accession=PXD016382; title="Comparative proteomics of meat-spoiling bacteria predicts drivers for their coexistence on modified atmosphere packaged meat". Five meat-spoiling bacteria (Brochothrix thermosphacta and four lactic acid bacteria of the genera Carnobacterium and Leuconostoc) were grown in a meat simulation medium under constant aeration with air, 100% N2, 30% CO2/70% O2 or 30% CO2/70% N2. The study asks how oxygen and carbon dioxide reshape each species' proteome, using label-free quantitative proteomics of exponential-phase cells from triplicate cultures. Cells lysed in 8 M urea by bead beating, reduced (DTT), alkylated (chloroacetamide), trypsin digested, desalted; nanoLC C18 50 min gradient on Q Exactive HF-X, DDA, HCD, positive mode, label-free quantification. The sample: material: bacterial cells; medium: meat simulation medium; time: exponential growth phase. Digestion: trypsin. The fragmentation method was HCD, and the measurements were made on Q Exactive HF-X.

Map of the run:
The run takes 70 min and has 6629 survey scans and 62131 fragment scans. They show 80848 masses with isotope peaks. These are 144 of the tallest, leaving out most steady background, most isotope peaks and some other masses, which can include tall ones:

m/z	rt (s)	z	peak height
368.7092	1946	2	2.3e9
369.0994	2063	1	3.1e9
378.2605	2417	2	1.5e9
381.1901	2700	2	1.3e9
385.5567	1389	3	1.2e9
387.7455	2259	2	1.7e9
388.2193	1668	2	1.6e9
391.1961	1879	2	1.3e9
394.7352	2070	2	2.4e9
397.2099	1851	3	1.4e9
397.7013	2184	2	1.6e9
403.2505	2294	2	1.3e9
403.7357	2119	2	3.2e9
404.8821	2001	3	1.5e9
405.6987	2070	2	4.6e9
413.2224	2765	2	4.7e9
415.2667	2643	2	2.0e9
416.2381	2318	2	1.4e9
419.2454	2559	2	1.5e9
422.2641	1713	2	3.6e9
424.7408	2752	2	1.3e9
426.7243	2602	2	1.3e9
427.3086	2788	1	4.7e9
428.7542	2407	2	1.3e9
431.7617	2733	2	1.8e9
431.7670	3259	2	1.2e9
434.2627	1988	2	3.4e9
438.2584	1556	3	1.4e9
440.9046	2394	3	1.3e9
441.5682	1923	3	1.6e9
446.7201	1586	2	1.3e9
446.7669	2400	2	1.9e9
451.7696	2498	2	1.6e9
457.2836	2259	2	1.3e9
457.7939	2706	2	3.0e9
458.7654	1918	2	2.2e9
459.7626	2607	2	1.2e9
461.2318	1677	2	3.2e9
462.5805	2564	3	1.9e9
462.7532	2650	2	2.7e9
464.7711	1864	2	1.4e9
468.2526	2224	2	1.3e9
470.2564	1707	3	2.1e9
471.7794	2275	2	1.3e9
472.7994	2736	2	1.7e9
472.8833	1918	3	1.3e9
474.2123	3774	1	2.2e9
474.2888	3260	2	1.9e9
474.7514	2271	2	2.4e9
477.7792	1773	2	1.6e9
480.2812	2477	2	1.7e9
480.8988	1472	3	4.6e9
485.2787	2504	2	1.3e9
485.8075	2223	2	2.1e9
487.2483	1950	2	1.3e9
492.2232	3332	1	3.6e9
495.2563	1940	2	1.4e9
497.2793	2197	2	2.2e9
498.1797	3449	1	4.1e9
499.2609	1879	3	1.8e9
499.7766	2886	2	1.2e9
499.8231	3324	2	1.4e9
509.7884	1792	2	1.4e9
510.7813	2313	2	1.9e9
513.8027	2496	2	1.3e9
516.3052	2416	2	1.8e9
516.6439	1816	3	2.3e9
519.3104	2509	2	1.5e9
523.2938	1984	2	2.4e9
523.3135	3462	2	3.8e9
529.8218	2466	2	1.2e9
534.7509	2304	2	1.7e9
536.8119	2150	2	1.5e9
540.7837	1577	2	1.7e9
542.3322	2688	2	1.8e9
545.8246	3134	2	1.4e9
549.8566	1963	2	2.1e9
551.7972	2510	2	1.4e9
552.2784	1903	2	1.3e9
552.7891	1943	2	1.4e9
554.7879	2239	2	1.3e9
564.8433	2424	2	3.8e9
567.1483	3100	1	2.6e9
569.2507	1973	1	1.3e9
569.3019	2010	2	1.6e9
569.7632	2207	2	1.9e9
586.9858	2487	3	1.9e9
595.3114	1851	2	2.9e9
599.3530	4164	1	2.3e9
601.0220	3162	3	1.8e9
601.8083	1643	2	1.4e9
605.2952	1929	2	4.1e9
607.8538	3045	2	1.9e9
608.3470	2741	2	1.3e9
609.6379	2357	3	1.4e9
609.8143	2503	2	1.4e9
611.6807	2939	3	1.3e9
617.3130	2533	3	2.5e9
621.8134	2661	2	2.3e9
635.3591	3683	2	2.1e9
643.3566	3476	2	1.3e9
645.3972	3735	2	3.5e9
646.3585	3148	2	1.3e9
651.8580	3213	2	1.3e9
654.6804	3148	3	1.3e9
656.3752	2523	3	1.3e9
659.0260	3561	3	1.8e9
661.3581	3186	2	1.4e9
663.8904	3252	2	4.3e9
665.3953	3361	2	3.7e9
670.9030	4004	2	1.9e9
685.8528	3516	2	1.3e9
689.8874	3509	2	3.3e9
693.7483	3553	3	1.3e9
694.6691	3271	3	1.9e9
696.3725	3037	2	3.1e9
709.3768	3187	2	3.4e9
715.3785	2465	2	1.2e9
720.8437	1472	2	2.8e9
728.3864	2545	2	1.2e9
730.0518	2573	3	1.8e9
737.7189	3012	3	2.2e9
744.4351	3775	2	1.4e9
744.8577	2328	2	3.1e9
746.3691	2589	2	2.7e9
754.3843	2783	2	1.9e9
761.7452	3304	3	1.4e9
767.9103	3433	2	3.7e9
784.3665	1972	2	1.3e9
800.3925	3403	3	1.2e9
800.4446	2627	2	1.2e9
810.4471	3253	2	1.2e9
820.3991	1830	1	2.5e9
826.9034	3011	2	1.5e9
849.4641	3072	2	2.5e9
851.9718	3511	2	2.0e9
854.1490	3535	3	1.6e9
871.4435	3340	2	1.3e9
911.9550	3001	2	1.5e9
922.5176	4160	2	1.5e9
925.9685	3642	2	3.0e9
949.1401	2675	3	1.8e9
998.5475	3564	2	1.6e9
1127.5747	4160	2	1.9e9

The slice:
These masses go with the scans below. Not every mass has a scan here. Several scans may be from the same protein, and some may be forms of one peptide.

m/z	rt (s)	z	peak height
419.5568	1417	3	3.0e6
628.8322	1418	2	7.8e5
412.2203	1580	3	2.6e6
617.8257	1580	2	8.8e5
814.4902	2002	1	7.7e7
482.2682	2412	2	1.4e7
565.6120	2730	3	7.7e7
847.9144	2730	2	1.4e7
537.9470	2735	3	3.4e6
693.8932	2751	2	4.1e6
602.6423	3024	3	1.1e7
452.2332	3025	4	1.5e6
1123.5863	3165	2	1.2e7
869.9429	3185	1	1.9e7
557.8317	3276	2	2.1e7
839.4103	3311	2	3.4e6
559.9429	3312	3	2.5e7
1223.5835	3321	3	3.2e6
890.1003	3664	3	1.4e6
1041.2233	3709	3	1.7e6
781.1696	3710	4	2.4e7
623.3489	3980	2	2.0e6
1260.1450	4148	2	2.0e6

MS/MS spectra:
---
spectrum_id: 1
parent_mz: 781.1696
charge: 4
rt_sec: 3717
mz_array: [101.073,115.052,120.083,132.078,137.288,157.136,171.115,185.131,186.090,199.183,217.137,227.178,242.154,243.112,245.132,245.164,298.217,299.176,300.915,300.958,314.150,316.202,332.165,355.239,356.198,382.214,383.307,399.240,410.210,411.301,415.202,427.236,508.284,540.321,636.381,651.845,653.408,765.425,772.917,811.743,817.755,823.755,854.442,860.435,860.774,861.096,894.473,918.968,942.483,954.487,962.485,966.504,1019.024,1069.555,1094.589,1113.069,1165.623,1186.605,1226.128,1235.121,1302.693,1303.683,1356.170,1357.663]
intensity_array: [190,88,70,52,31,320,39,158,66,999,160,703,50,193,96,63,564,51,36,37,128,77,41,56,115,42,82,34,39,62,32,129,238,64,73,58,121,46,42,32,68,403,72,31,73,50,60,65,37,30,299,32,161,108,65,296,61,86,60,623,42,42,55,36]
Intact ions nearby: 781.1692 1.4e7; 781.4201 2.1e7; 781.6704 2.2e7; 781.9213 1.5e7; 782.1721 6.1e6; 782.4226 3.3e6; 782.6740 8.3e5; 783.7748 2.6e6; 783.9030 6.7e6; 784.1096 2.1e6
Peak identities: 508.28 y4; 636.38 y5 +K; 765.43 y6 +E; 894.47 y7 +E; 1094.59 y9 +SI; 1165.62 y10 +A; 1302.69 y11 +H; 651.85 y11^2; 772.92 y13^2 +LE; 854.44 y14^2 +Y; 918.97 y15^2 +E; 962.49 y16^2 +S; 1019.02 y17^2 +L; 1069.56 y18^2 +T; 1113.07 y19^2 +S; 1186.61 y20^2 +F; 1235.12 y21^2 +P; 823.76 y21^3; 1356.17 y24^2 +GGQ; 227.18 b2 +LI; 298.22 b3 +A; 411.30 b4 +I; 653.41 b7 +GGQ; 1226.13 y21-H2O^2; 199.18 a2; 383.31 a4; 115.05 GG internal; 157.14 IA-CO internal; 171.12 IG internal; 185.13 IA internal; 186.09 GQ internal; 217.14 PF-CO internal; 242.15 AIG internal; 243.11 GGQ internal; 245.13 PF internal; 299.18 AIGG internal; 332.17 PFS internal; 355.24 IAIG internal; 356.20 IGGQ internal; 101.07 immonium Q; 120.08 immonium F
Suggested sequence: LIAIGGQPFSTLSEYLEHASIEEKPYTK
Confidence: 99%
Protein: Dps family protein (RAK27_03000, A0AAW9K5L5)

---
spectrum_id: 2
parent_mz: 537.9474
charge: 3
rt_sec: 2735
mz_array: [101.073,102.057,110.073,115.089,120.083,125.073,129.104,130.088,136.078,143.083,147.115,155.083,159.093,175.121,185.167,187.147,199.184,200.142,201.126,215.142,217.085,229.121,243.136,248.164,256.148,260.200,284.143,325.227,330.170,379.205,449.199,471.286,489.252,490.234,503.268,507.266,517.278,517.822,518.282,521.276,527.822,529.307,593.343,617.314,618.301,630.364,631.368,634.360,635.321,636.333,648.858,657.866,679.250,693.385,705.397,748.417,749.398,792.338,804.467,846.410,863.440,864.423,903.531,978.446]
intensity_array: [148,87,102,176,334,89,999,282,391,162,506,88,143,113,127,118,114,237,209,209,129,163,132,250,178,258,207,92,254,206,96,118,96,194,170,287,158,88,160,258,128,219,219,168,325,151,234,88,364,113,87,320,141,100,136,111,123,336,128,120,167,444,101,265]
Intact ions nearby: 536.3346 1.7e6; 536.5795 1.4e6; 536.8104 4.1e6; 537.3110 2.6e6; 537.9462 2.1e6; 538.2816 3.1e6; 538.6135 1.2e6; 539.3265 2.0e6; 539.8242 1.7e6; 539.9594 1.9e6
Peak identities: 147.12 y1 +K; 248.16 y2 +T; 379.21 y3 +M; 507.27 y4 +Q; 635.32 y5 +Q; 748.42 y6 +L; 863.44 y7 +D; 978.45 y8 +D; 200.14 b2 +AK; 521.28 b5 +GYT; 634.36 b6 +L; 749.40 b7 +D; 864.42 b8 +D; 489.25 b9^2 +L; 617.31 b11^2 +QQ; 129.10 y1-H2O; 130.09 y1-NH3; 490.23 y4-NH3; 618.30 y5-NH3; 120.08 b3-H2O^2; 503.27 b5-H2O; 846.41 b8-H2O; 330.17 TLD internal; 101.07 immonium Q; 136.08 immonium Y
Suggested sequence: AKGYTLDDLQQMTK
Confidence: 99%
Protein: Helix-turn-helix domain-containing protein (RAK27_06490, A0AAW9JXR2)

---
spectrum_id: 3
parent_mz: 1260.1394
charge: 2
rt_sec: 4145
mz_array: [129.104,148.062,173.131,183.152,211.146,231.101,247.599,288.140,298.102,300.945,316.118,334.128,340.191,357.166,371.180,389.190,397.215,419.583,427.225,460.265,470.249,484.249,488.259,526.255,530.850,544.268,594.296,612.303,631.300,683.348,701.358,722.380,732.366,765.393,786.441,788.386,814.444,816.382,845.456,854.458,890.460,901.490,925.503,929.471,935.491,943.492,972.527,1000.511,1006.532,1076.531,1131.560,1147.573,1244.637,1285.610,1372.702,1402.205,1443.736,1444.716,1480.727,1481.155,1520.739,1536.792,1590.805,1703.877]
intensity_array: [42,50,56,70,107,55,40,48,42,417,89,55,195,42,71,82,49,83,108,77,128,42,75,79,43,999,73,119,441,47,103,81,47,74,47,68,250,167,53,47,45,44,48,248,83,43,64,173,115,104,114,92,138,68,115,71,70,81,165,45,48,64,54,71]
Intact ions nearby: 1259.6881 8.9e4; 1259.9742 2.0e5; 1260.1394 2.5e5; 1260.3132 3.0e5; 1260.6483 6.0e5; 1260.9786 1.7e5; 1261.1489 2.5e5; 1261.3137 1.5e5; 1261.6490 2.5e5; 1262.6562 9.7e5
Peak identities: 148.06 y1 +E; 334.13 y3 +EG; 544.27 y5 +PL; 631.30 y6 +S; 816.38 y8 +GQ; 929.47 y9 +L; 1076.53 y10 +F; 1147.57 y11 +A; 231.10 b2 +TE; 701.36 b6; 814.44 b7 +I; 1000.51 b8 +W; 1131.56 b9 +M; 1244.64 b10 +L; 1372.70 b11 +Q; 1443.74 b12 +A; 722.38 b12^2; 1590.81 b13 +F; 1703.88 b14 +L; 316.12 y3-H2O; 526.26 y5-H2O; 683.35 b6-H2O; 786.44 a7; 972.53 a8; 183.15 PL-CO internal; 211.15 PL internal; 340.19 PLE internal; 397.22 PLEG internal; 427.23 SPLE internal
Suggested sequence: TEIDKNIWMLQAFLGQSPLEGE
Confidence: 90%
Protein: Dps family protein (RAK27_03000, A0AAW9K5L5)

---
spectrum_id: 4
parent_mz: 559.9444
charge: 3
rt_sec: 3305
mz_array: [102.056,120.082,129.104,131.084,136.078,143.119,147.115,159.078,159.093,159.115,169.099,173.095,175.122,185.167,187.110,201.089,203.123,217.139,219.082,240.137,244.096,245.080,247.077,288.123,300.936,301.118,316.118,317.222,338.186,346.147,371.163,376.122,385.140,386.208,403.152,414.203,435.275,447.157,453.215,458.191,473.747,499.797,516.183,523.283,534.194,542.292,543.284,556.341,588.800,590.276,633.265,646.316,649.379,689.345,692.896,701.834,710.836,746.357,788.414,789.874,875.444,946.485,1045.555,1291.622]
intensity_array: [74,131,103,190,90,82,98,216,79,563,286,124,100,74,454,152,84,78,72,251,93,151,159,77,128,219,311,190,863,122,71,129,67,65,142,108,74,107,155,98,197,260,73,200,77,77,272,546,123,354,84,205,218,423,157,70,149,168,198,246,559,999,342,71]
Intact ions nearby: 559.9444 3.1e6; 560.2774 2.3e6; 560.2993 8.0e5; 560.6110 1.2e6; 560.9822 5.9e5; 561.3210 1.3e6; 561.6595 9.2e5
Peak identities: 175.12 y1 +R; 338.19 y2 +Y; 453.22 y3 +D; 590.28 y4 +H; 689.35 y5 +V; 788.41 y6 +V; 875.44 y7 +S; 946.49 y8 +A; 473.75 y8^2; 1045.56 y9 +V; 523.28 y9^2; 588.80 y10^2 +M; 1291.62 y11 +D; 646.32 y11^2; 710.84 y12^2 +E; 746.36 y13^2 +A; 789.87 y14^2 +S; 187.11 b2 +VS; 633.27 b6; 701.83 y12-H2O^2; 169.10 b2-H2O; 240.14 b3-H2O; 159.12 a2; 131.08 SA-CO internal; 159.08 SA internal; 173.10 AE-CO internal; 201.09 AE internal; 219.08 DM-CO internal; 245.08 ED internal; 247.08 DM internal; 288.12 SAE internal; 316.12 AED internal; 346.15 DMV internal; 376.12 EDM internal; 403.15 SAED internal; 447.16 AEDM internal; 102.06 immonium E; 136.08 immonium Y
Suggested sequence: VSAEDMVASVVHDYR
Confidence: 99%
Protein: Dps family protein (RAK27_03000, A0AAW9K5L5)

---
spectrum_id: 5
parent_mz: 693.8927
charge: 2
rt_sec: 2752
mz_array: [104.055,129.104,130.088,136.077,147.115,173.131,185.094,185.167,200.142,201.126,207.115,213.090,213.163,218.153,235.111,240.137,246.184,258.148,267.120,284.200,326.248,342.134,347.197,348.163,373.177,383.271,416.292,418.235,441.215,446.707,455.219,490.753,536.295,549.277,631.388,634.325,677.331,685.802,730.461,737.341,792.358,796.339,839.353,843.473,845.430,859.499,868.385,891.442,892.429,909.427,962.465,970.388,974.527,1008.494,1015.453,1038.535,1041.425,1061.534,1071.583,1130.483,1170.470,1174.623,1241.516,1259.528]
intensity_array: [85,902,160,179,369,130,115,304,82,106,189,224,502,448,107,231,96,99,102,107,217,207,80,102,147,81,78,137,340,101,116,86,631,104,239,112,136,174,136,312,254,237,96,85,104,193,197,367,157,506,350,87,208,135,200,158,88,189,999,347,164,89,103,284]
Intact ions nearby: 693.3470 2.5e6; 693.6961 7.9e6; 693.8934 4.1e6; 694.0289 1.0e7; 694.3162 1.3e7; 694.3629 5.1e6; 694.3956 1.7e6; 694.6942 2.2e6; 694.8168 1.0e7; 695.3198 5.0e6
Peak identities: 677.33 y6; 792.36 y7 +D; 962.47 y9 +AV; 1061.53 y10 +V; 1174.62 y11 +I; 213.16 b2 +LV; 326.25 b3 +I; 185.17 a2
Suggested sequence: LVIVAVDASENTR
Confidence: 90%
Protein: YlxQ-related RNA-binding protein (RAK27_05615, A0AAW9K422)
Likely interfering peptide: KEDFMGMMAEAK/2 at m/z 694.32, with 147.12 y1; 218.15 y2; 258.15 b2; 347.20 y3; 373.18 b3; 418.24 y4; 549.28 y5; 737.34 y7; 839.35 b7; 868.39 y8; 1015.45 y9; 1130.48 y10; 1241.52 b11; 1259.53 y11

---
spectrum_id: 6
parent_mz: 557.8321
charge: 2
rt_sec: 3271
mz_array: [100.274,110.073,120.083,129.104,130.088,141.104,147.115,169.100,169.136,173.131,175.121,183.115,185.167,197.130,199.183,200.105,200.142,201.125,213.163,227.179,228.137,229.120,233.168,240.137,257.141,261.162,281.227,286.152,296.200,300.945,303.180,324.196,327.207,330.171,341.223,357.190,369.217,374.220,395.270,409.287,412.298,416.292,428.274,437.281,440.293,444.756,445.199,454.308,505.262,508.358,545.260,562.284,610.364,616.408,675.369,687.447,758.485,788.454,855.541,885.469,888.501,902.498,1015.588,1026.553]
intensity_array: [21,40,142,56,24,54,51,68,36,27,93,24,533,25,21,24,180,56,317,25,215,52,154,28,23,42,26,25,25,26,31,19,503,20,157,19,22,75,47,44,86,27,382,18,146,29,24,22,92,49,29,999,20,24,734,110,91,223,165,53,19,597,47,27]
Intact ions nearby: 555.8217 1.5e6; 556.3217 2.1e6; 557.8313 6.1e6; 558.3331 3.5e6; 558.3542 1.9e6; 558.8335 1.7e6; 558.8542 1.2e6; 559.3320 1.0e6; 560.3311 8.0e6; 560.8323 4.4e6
Peak identities: 175.12 y1 +R; 303.18 y2 +Q; 374.22 y3 +A; 505.26 y4 +M; 562.28 y5 +G; 675.37 y6 +L; 788.45 y7 +L; 902.50 y8 +N; 1015.59 y9 +L; 213.16 b2 +VL; 327.21 b3 +N; 440.29 b4 +L; 286.15 y2-NH3; 357.19 y3-NH3; 545.26 y5-NH3; 885.47 y8-NH3; 185.17 a2; 412.30 a4; 199.18 LL-CO internal; 200.11 AQ internal; 200.14 LN-CO internal; 227.18 LL internal; 228.14 LN internal; 341.22 LNL internal; 454.31 LNLL internal
Suggested sequence: VLNLLGMAQR
Confidence: 99%
Protein: YlxQ-related RNA-binding protein (RAK27_05615, A0AAW9K422)

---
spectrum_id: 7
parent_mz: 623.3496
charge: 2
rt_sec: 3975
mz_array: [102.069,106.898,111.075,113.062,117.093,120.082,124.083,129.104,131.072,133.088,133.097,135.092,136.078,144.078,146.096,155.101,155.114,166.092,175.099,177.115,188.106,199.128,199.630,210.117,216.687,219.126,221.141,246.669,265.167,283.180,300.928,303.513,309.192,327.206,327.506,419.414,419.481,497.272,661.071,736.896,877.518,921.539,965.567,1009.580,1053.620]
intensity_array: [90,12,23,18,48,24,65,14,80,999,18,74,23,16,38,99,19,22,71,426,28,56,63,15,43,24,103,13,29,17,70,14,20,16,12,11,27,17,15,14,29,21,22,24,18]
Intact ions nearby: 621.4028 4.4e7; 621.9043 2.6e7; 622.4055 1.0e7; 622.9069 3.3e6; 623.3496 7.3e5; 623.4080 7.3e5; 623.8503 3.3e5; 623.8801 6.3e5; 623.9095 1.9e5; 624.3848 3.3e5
Peak identities: none made
Suggested sequence: none found

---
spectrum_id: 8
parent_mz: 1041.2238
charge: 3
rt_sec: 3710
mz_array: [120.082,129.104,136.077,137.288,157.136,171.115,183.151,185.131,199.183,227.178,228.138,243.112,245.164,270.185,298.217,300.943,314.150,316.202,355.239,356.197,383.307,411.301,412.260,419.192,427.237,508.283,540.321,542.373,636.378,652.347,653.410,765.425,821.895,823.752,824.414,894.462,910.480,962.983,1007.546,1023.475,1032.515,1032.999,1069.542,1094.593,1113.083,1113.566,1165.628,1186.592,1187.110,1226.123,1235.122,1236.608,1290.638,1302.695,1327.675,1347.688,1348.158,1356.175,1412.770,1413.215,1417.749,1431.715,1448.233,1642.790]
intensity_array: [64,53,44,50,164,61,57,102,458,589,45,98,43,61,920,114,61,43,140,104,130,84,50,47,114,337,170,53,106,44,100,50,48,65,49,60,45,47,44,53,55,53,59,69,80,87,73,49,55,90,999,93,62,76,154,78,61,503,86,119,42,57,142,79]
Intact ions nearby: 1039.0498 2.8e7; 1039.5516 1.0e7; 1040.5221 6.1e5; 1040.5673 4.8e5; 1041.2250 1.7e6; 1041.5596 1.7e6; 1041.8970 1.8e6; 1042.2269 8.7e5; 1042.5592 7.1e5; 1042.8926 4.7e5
The same neutral mass as scan 1, at another charge and at about the same time. The peaks in common include scan 1's y7, y9, y10, y11, y18^2, y19^2, y20^2 and y21^2.
Peak identities: 508.28 y4; 636.38 y5 +K; 765.43 y6 +E; 894.46 y7 +E; 1007.55 y8 +I; 1094.59 y9 +S; 1165.63 y10 +A; 1302.70 y11 +H; 1431.72 y12 +E; 1069.54 y18^2; 1113.08 y19^2 +S; 1186.59 y20^2 +F; 1235.12 y21^2 +P; 1327.68 y23^2 +GQ; 1448.23 y26^2 +AIG; 227.18 b2 +LI; 298.22 b3 +A; 411.30 b4 +I; 653.41 b7 +GGQ; 1356.18 b25^2; 129.10 y1-H2O; 1226.12 y21-H2O^2; 1290.64 y22-NH3^2; 1347.69 b25-NH3^2; 199.18 a2; 383.31 a4; 157.14 IA-CO internal; 171.12 IG internal; 185.13 IA internal; 228.14 IGG internal; 243.11 GGQ internal; 355.24 IAIG internal; 356.20 IGGQ internal; 120.08 immonium F; 136.08 immonium Y
Suggested sequence: LIAIGGQPFSTLSEYLEHASIEEKPYTK
Confidence: 99%
Protein: Dps family protein (RAK27_03000, A0AAW9K5L5)

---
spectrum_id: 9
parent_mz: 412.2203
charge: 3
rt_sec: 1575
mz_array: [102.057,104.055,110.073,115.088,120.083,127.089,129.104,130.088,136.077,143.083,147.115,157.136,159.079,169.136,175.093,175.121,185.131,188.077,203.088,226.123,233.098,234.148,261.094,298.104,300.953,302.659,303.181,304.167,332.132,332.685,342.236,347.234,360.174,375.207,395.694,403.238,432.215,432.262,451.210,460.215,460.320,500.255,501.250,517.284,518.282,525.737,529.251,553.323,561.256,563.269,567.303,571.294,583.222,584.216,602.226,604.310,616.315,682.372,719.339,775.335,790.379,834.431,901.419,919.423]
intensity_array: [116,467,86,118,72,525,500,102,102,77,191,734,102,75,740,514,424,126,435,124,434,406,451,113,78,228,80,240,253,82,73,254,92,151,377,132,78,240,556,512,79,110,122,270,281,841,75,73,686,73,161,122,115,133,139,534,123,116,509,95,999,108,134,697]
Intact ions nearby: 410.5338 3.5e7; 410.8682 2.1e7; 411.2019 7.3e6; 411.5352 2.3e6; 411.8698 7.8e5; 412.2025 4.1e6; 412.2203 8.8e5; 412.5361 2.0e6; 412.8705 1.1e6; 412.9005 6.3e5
Peak identities: 147.12 y1 +K; 234.15 y2 +S; 347.23 y3 +I; 460.32 y4 +I; 834.43 y8; 567.30 y11^2 +GNK; 159.08 b2 +TG; 775.34 b8; 129.10 y1-H2O; 130.09 y1-NH3
Suggested sequence: TGNKDDGSIISK
Confidence: 90%
Protein: Helix-turn-helix domain-containing protein (RAK27_06490, A0AAW9JXR2)

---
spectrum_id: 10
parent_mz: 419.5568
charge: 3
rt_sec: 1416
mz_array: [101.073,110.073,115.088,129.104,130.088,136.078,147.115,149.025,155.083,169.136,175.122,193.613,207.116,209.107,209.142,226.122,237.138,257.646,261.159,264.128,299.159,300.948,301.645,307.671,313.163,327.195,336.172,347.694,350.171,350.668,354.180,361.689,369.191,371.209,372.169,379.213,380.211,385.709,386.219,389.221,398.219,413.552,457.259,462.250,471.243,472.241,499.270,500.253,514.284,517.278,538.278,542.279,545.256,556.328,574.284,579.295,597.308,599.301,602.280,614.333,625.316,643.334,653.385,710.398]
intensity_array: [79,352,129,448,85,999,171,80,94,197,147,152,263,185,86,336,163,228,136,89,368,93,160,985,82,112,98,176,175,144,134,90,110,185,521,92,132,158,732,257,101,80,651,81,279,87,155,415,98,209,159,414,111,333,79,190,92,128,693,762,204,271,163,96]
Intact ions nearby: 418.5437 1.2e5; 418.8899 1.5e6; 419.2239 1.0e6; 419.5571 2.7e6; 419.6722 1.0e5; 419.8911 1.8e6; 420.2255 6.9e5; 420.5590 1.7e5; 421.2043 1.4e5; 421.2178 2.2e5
Peak identities: 147.12 y1 +K; 261.16 y2 +N; 389.22 y3 +Q; 517.28 y4 +Q; 614.33 y5 +P; 307.67 y5^2; 372.17 b3 +YAH; 471.24 b4 +V; 542.28 b5 +A; 643.33 b6 +T; 129.10 y1-H2O; 130.09 y1-NH3; 371.21 y3-H2O; 499.27 y4-H2O; 500.25 y4-NH3; 597.31 y5-NH3; 299.16 y5-NH3^2; 625.32 b6-H2O; 313.16 b6-H2O^2; 361.69 b7-H2O^2; 207.12 a2; 514.28 a5; 413.55 prec-H2O^3; 209.11 AH internal; 209.14 HV-CO internal; 226.12 PQ internal; 237.14 HV internal; 354.18 PQQ internal; 379.21 AHVA internal; 101.07 immonium Q; 110.07 immonium H; 136.08 immonium Y
Suggested sequence: YAHVATPQQNK
Confidence: 99%
Protein: DUF4430 domain-containing protein (RAK27_03985, A0AAW9JZR9)
Likely interfering peptide: RPGSM(ox)GPVAPNR/3 at m/z 418.89, with 175.12 y1; 386.22 y3; 398.22 b4; 457.26 y4; 545.26 b5; 556.33 y5; 602.28 b6; 653.39 y6

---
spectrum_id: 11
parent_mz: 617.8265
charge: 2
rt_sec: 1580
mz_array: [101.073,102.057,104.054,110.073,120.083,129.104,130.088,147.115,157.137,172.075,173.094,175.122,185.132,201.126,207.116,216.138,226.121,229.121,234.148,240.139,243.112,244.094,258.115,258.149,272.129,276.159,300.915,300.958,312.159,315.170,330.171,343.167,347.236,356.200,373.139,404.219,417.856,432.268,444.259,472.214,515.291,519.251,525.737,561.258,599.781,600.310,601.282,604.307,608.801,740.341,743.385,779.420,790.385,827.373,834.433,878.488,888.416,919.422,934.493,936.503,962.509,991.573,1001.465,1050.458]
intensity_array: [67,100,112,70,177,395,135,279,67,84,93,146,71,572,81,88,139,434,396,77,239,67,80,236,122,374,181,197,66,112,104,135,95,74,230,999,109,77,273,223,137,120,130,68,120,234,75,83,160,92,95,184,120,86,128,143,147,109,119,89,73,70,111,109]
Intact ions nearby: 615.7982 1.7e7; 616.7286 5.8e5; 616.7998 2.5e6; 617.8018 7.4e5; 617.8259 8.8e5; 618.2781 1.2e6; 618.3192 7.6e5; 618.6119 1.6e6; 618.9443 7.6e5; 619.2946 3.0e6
The same neutral mass as scan 9, at another charge and at about the same time. Shared peaks include scan 9's y1, y2, y3 and y8.
Peak identities: 147.12 y1 +K; 234.15 y2 +S; 347.24 y3 +I; 834.43 y8; 888.42 b9; 129.10 y1-H2O; 130.09 y1-NH3; 216.14 y2-H2O
Suggested sequence: TGNKDDGSIISK
Confidence: 90%
Protein: Helix-turn-helix domain-containing protein (RAK27_06490, A0AAW9JXR2)

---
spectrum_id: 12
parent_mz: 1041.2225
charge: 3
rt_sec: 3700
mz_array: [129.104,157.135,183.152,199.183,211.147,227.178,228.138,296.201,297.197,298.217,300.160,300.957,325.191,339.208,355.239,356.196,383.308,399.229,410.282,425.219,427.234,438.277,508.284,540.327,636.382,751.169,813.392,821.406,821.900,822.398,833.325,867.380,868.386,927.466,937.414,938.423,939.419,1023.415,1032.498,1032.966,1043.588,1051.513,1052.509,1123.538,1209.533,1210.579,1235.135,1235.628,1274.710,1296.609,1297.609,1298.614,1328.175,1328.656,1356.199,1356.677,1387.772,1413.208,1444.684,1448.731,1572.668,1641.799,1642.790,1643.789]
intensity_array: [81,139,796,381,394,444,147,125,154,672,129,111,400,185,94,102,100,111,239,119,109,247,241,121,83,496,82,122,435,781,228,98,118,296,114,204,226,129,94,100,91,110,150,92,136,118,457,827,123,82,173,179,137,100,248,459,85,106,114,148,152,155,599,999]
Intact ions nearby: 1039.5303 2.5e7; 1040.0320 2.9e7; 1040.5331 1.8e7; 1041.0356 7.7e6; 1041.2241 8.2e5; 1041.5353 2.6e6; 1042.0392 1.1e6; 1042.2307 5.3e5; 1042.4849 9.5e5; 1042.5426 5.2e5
The same neutral mass as scan 1, at another charge and at about the same time. Recurring here: that scan's b2, b3, y4, y5 and y21^2.
Peak identities: 508.28 y4; 636.38 y5 +K; 1235.14 y21^2; 227.18 b2 +LI; 298.22 b3 +A; 129.10 y1-H2O; 199.18 a2; 1235.63 y21^2 M+1
Suggested sequence: LIAIGGQPFSTLSEYLEHASIEEKPYTK
Confidence: 60%
Also possible: other (40%)
Protein: Dps family protein (RAK27_03000, A0AAW9K5L5), if the peptide is right

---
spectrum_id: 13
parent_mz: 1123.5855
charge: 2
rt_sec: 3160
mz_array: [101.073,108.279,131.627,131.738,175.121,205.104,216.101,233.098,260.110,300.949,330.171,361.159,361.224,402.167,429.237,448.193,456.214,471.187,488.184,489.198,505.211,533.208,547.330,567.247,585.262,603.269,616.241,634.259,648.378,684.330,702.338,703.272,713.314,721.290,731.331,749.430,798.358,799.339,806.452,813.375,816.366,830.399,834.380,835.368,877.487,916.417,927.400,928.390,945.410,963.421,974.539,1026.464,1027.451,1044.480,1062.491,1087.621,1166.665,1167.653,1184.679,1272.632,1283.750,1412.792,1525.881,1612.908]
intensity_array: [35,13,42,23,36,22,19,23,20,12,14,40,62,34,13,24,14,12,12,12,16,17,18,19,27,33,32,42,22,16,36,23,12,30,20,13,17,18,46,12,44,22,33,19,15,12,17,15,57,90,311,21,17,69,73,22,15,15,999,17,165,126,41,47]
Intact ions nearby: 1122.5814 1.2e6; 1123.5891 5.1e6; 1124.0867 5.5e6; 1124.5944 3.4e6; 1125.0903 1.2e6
Peak identities: 175.12 y1 +R; 361.22 y3 +SV; 547.33 y5 +SV; 648.38 y6 +T; 749.43 y7 +T; 806.45 y8 +G; 877.49 y9 +A; 974.54 y10 +P; 1087.62 y11 +L; 1184.68 y12 +P; 1283.75 y13 +V; 1412.79 y14 +E; 1525.88 y15 +L; 1612.91 y16 +S; 233.10 b2 +TM; 361.16 b3 +Q; 448.19 b4 +S; 505.21 b5 +G; 634.26 b6 +E; 721.29 b7 +S; 834.38 b8 +L; 963.42 b9 +E; 1062.49 b10 +V; 1272.63 b12 +PL; 1166.67 y12-H2O; 1167.65 y12-NH3; 488.18 b5-NH3; 616.24 b6-H2O; 816.37 b8-H2O; 945.41 b9-H2O; 1044.48 b10-H2O; 205.10 a2; 216.10 QS internal; 260.11 MQ internal; 330.17 ESL internal; 402.17 QSGE internal; 429.24 SLEV internal; 101.07 immonium Q
Suggested sequence: TMQSGESLEVPLPAGTTSVSVR
Confidence: 99%
Protein: Helix-turn-helix domain-containing protein (RAK27_06490, A0AAW9JXR2)

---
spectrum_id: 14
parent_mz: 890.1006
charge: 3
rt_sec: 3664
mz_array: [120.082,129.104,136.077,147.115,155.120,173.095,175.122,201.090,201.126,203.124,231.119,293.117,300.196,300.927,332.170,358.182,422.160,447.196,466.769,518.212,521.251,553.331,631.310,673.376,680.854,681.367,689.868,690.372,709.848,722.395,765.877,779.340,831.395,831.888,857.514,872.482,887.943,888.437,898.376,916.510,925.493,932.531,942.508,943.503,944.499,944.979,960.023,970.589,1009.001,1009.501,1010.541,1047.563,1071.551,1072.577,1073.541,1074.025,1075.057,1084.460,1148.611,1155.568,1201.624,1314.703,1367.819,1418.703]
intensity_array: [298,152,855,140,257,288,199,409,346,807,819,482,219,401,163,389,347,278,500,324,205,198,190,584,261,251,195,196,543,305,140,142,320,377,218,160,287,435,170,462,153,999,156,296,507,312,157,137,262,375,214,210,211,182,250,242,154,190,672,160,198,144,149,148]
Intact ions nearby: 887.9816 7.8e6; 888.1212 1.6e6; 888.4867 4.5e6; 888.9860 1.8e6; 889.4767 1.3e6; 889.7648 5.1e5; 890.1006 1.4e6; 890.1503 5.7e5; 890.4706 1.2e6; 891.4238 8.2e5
Peak identities: none made
Suggested sequence: not identified

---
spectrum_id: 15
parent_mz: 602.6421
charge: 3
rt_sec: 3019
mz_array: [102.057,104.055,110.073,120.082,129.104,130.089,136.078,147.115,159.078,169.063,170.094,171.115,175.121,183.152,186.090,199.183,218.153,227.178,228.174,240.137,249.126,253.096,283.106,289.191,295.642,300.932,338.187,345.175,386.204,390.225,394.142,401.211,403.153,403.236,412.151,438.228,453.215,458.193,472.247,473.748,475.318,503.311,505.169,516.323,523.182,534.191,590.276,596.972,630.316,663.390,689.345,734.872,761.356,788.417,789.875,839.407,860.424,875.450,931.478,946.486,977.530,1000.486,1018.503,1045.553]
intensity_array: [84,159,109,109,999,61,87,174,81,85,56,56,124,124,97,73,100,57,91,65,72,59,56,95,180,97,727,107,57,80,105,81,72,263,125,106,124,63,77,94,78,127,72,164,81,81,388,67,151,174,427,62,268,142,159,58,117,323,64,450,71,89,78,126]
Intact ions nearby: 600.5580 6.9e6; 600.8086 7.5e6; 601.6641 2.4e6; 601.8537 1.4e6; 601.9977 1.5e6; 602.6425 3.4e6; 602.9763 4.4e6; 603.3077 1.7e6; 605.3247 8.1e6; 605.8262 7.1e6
Relative to scan 4, this peptide measures about 128.09 Da heavier. Shared peaks include that scan's y4, y5, y6, y7, y8, y8^2, y9 and y14^2. Shifted by that mass: scan 4's b6 to 761.36 (b7 here).
Peak identities: 175.12 y1 +R; 338.19 y2 +Y; 453.22 y3 +D; 590.28 y4 +H; 295.64 y4^2; 689.35 y5 +V; 345.18 y5^2; 788.42 y6 +V; 875.45 y7 +S; 438.23 y7^2; 946.49 y8 +A; 473.75 y8^2; 1045.55 y9 +V; 789.88 y14^2; 839.41 y15^2 +V; 228.17 b2 +KV; 630.32 b6; 761.36 b7 +M; 860.42 b8 +V; 931.48 b9 +A; 1018.50 b10 +S; 734.87 b14^2; 1000.49 b10-H2O; 596.97 prec-NH3^3; 159.08 SA internal; 171.12 VA internal; 253.10 HD internal; 403.15 SAED internal; 102.06 immonium E; 104.06 immonium M; 110.07 immonium H; 136.08 immonium Y
Suggested sequence: KVSAEDMVASVVHDYR
Confidence: 99%
Protein: Dps family protein (RAK27_03000, A0AAW9K5L5)

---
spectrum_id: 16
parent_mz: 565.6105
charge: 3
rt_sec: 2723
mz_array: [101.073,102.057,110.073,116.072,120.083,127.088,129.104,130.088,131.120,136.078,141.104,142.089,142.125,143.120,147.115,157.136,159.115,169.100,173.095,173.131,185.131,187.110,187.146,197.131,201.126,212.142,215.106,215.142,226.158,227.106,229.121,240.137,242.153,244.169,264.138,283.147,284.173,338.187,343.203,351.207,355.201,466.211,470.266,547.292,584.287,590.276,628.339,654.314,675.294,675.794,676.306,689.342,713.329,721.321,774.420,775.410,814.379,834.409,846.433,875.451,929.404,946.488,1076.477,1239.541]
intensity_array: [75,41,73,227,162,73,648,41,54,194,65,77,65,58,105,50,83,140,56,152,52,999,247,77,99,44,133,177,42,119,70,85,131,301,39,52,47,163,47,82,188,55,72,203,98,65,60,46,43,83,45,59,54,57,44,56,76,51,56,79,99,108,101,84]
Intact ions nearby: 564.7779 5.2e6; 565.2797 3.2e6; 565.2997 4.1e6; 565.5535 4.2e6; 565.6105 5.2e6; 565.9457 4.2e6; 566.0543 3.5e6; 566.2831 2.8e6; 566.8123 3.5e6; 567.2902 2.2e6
Peak identities: 338.19 y2 +YR; 590.28 y4 +HD; 689.34 y5 +V; 875.45 y7 +SV; 946.49 y8 +A; 654.31 y11^2 +DM(ox)V; 187.11 b2 +VS; 169.10 b2-H2O; 240.14 b3-H2O; 159.12 a2; 102.06 immonium E; 110.07 immonium H; 136.08 immonium Y
Suggested sequence: VSAEDM(ox)VASVVHDYR via the M+1 peak
Confidence: 99%
Protein: Dps family protein (RAK27_03000, A0AAW9K5L5)

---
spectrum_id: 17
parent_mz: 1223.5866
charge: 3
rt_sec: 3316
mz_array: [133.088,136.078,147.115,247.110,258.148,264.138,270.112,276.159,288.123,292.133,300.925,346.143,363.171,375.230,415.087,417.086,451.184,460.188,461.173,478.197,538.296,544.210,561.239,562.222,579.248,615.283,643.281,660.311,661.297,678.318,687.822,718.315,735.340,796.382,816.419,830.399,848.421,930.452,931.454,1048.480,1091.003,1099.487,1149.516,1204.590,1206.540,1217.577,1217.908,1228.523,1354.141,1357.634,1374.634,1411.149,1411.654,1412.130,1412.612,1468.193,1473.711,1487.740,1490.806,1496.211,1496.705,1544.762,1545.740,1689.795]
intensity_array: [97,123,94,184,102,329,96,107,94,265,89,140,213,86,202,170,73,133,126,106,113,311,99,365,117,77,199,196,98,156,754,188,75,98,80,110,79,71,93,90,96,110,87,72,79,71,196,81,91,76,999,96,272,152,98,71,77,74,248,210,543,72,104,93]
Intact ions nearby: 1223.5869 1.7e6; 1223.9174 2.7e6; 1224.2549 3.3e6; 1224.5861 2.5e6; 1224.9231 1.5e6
Peak identities: 147.12 y1 +K; 276.16 y2 +E; 375.23 y3 +V; 538.30 y4 +Y; 796.38 y6 +EE; 1048.48 y8 +HD; 1149.52 y9 +T; 1374.63 y11 +PQ; 687.82 y11^2; 1473.71 y12 +V; 1091.00 y18^2; 1354.14 y23^2; 1411.15 y24^2 +N; 1496.21 y26^2 +GL; 1545.74 y27^2 +V; 292.13 b2 +QY; 363.17 b3 +A; 478.20 b4 +D; 579.25 b5 +T; 678.32 b6 +V; 735.34 b7 +G; 848.42 b8 +L; 258.15 y2-H2O; 346.14 b3-NH3; 460.19 b4-H2O; 461.17 b4-NH3; 561.24 b5-H2O; 562.22 b5-NH3; 660.31 b6-H2O; 661.30 b6-NH3; 718.32 b7-NH3; 264.14 a2; 1217.58 prec-H2O^3; 1217.91 prec-NH3^3; 270.11 ADT-H2O internal; 288.12 ADT internal; 136.08 immonium Y; 1411.65 y24^2 M+1; 1496.71 y26^2 M+1
Suggested sequence: QYADTVGLNGDQLLEQYTDAVPQTHDEEYVEK
Confidence: 99%
Protein: Helix-turn-helix domain-containing protein (RAK27_06490, A0AAW9JXR2)

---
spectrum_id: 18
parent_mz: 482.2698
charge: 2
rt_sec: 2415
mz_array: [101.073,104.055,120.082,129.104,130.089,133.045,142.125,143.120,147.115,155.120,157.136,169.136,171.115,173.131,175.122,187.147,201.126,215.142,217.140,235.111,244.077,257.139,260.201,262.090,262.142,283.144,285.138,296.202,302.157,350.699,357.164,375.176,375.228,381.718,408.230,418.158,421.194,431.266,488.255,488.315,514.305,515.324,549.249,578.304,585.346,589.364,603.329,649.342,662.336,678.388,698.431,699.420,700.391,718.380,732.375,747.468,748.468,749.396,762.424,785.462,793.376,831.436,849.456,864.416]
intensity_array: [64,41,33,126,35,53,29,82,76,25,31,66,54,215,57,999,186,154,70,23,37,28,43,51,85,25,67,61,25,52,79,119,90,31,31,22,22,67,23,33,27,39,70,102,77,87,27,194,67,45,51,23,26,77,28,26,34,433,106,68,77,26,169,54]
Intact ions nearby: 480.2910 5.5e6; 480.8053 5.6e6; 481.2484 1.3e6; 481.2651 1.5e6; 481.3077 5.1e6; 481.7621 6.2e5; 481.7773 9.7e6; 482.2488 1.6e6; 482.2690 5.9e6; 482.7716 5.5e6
Peak identities: 147.12 y1 +K; 262.14 y2 +D; 375.23 y3 +I; 488.32 y4 +I; 589.36 y5 +T; 749.40 y6 +C(cam); 215.14 b2 +TI; 375.18 b3 +C(cam); 129.10 y1-H2O; 130.09 y1-NH3; 732.38 y6-NH3; 357.16 b3-H2O; 187.15 a2; 244.08 C(cam)T-H2O internal; 262.09 C(cam)T internal; 133.05 immonium C(cam)
Suggested sequence: TIC(cam)TIIDK
Confidence: 99%
Protein: YlxQ-related RNA-binding protein (RAK27_05615, A0AAW9K422)
Likely interfering peptide: VAMIQMDR/2 at m/z 482.25, with 171.12 b2; 175.12 y1; 302.16 b3; 421.19 y3; 549.25 y4; 662.34 y5; 793.38 y6; 864.42 y7

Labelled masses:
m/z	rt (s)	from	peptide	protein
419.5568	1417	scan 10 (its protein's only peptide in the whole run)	YAHVATPQQNK	DUF4430 domain-containing protein (A0AAW9JZR9) (rests on one peptide)
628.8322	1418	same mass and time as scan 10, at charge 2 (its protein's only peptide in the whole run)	YAHVATPQQNK	DUF4430 domain-containing protein (A0AAW9JZR9) (rests on one peptide)
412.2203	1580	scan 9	TGNKDDGSIISK	Helix-turn-helix domain-containing protein (A0AAW9JXR2)
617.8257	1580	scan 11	TGNKDDGSIISK	Helix-turn-helix domain-containing protein (A0AAW9JXR2)
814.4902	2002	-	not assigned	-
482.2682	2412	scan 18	TIC(cam)TIIDK	YlxQ-related RNA-binding protein (A0AAW9K422)
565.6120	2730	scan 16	VSAEDM(ox)VASVVHDYR via the M+1 peak	Dps family protein (A0AAW9K5L5)
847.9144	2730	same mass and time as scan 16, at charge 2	VSAEDM(ox)VASVVHDYR via the M+1 peak	Dps family protein (A0AAW9K5L5)
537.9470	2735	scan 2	AKGYTLDDLQQMTK	Helix-turn-helix domain-containing protein (A0AAW9JXR2)
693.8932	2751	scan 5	LVIVAVDASENTR	YlxQ-related RNA-binding protein (A0AAW9K422)
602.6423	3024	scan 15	KVSAEDMVASVVHDYR	Dps family protein (A0AAW9K5L5)
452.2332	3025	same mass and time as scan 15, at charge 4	KVSAEDMVASVVHDYR	Dps family protein (A0AAW9K5L5)
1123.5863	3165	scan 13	TMQSGESLEVPLPAGTTSVSVR	Helix-turn-helix domain-containing protein (A0AAW9JXR2)
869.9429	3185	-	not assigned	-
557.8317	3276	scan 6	VLNLLGMAQR	YlxQ-related RNA-binding protein (A0AAW9K422)
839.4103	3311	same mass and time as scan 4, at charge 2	VSAEDMVASVVHDYR	Dps family protein (A0AAW9K5L5)
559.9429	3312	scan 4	VSAEDMVASVVHDYR	Dps family protein (A0AAW9K5L5)
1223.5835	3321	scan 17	QYADTVGLNGDQLLEQYTDAVPQTHDEEYVEK	Helix-turn-helix domain-containing protein (A0AAW9JXR2)
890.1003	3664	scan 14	not assigned	-
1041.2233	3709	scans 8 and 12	LIAIGGQPFSTLSEYLEHASIEEKPYTK	Dps family protein (A0AAW9K5L5)
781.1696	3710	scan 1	LIAIGGQPFSTLSEYLEHASIEEKPYTK	Dps family protein (A0AAW9K5L5)
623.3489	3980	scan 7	not assigned	-
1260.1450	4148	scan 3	TEIDKNIWMLQAFLGQSPLEGE	Dps family protein (A0AAW9K5L5)

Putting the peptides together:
- Scans 1, 3, 4, 8, 15 and 16: 4 peptides of Dps family protein (RAK27_03000, A0AAW9K5L5). These scans cover residues 63-106 and 136-157 of its 157 residues. Scan 12 may belong here too.
- Scans 2, 9, 11, 13 and 17: 4 peptides of Helix-turn-helix domain-containing protein (RAK27_06490, A0AAW9JXR2). These scans cover residues 14-27, 56-87, 134-145 and 233-254 of its 294 residues.
- Scans 5, 6 and 18: 3 peptides of YlxQ-related RNA-binding protein (RAK27_05615, A0AAW9K422). These scans cover residues 7-16, 38-50 and 82-89 of its 101 residues.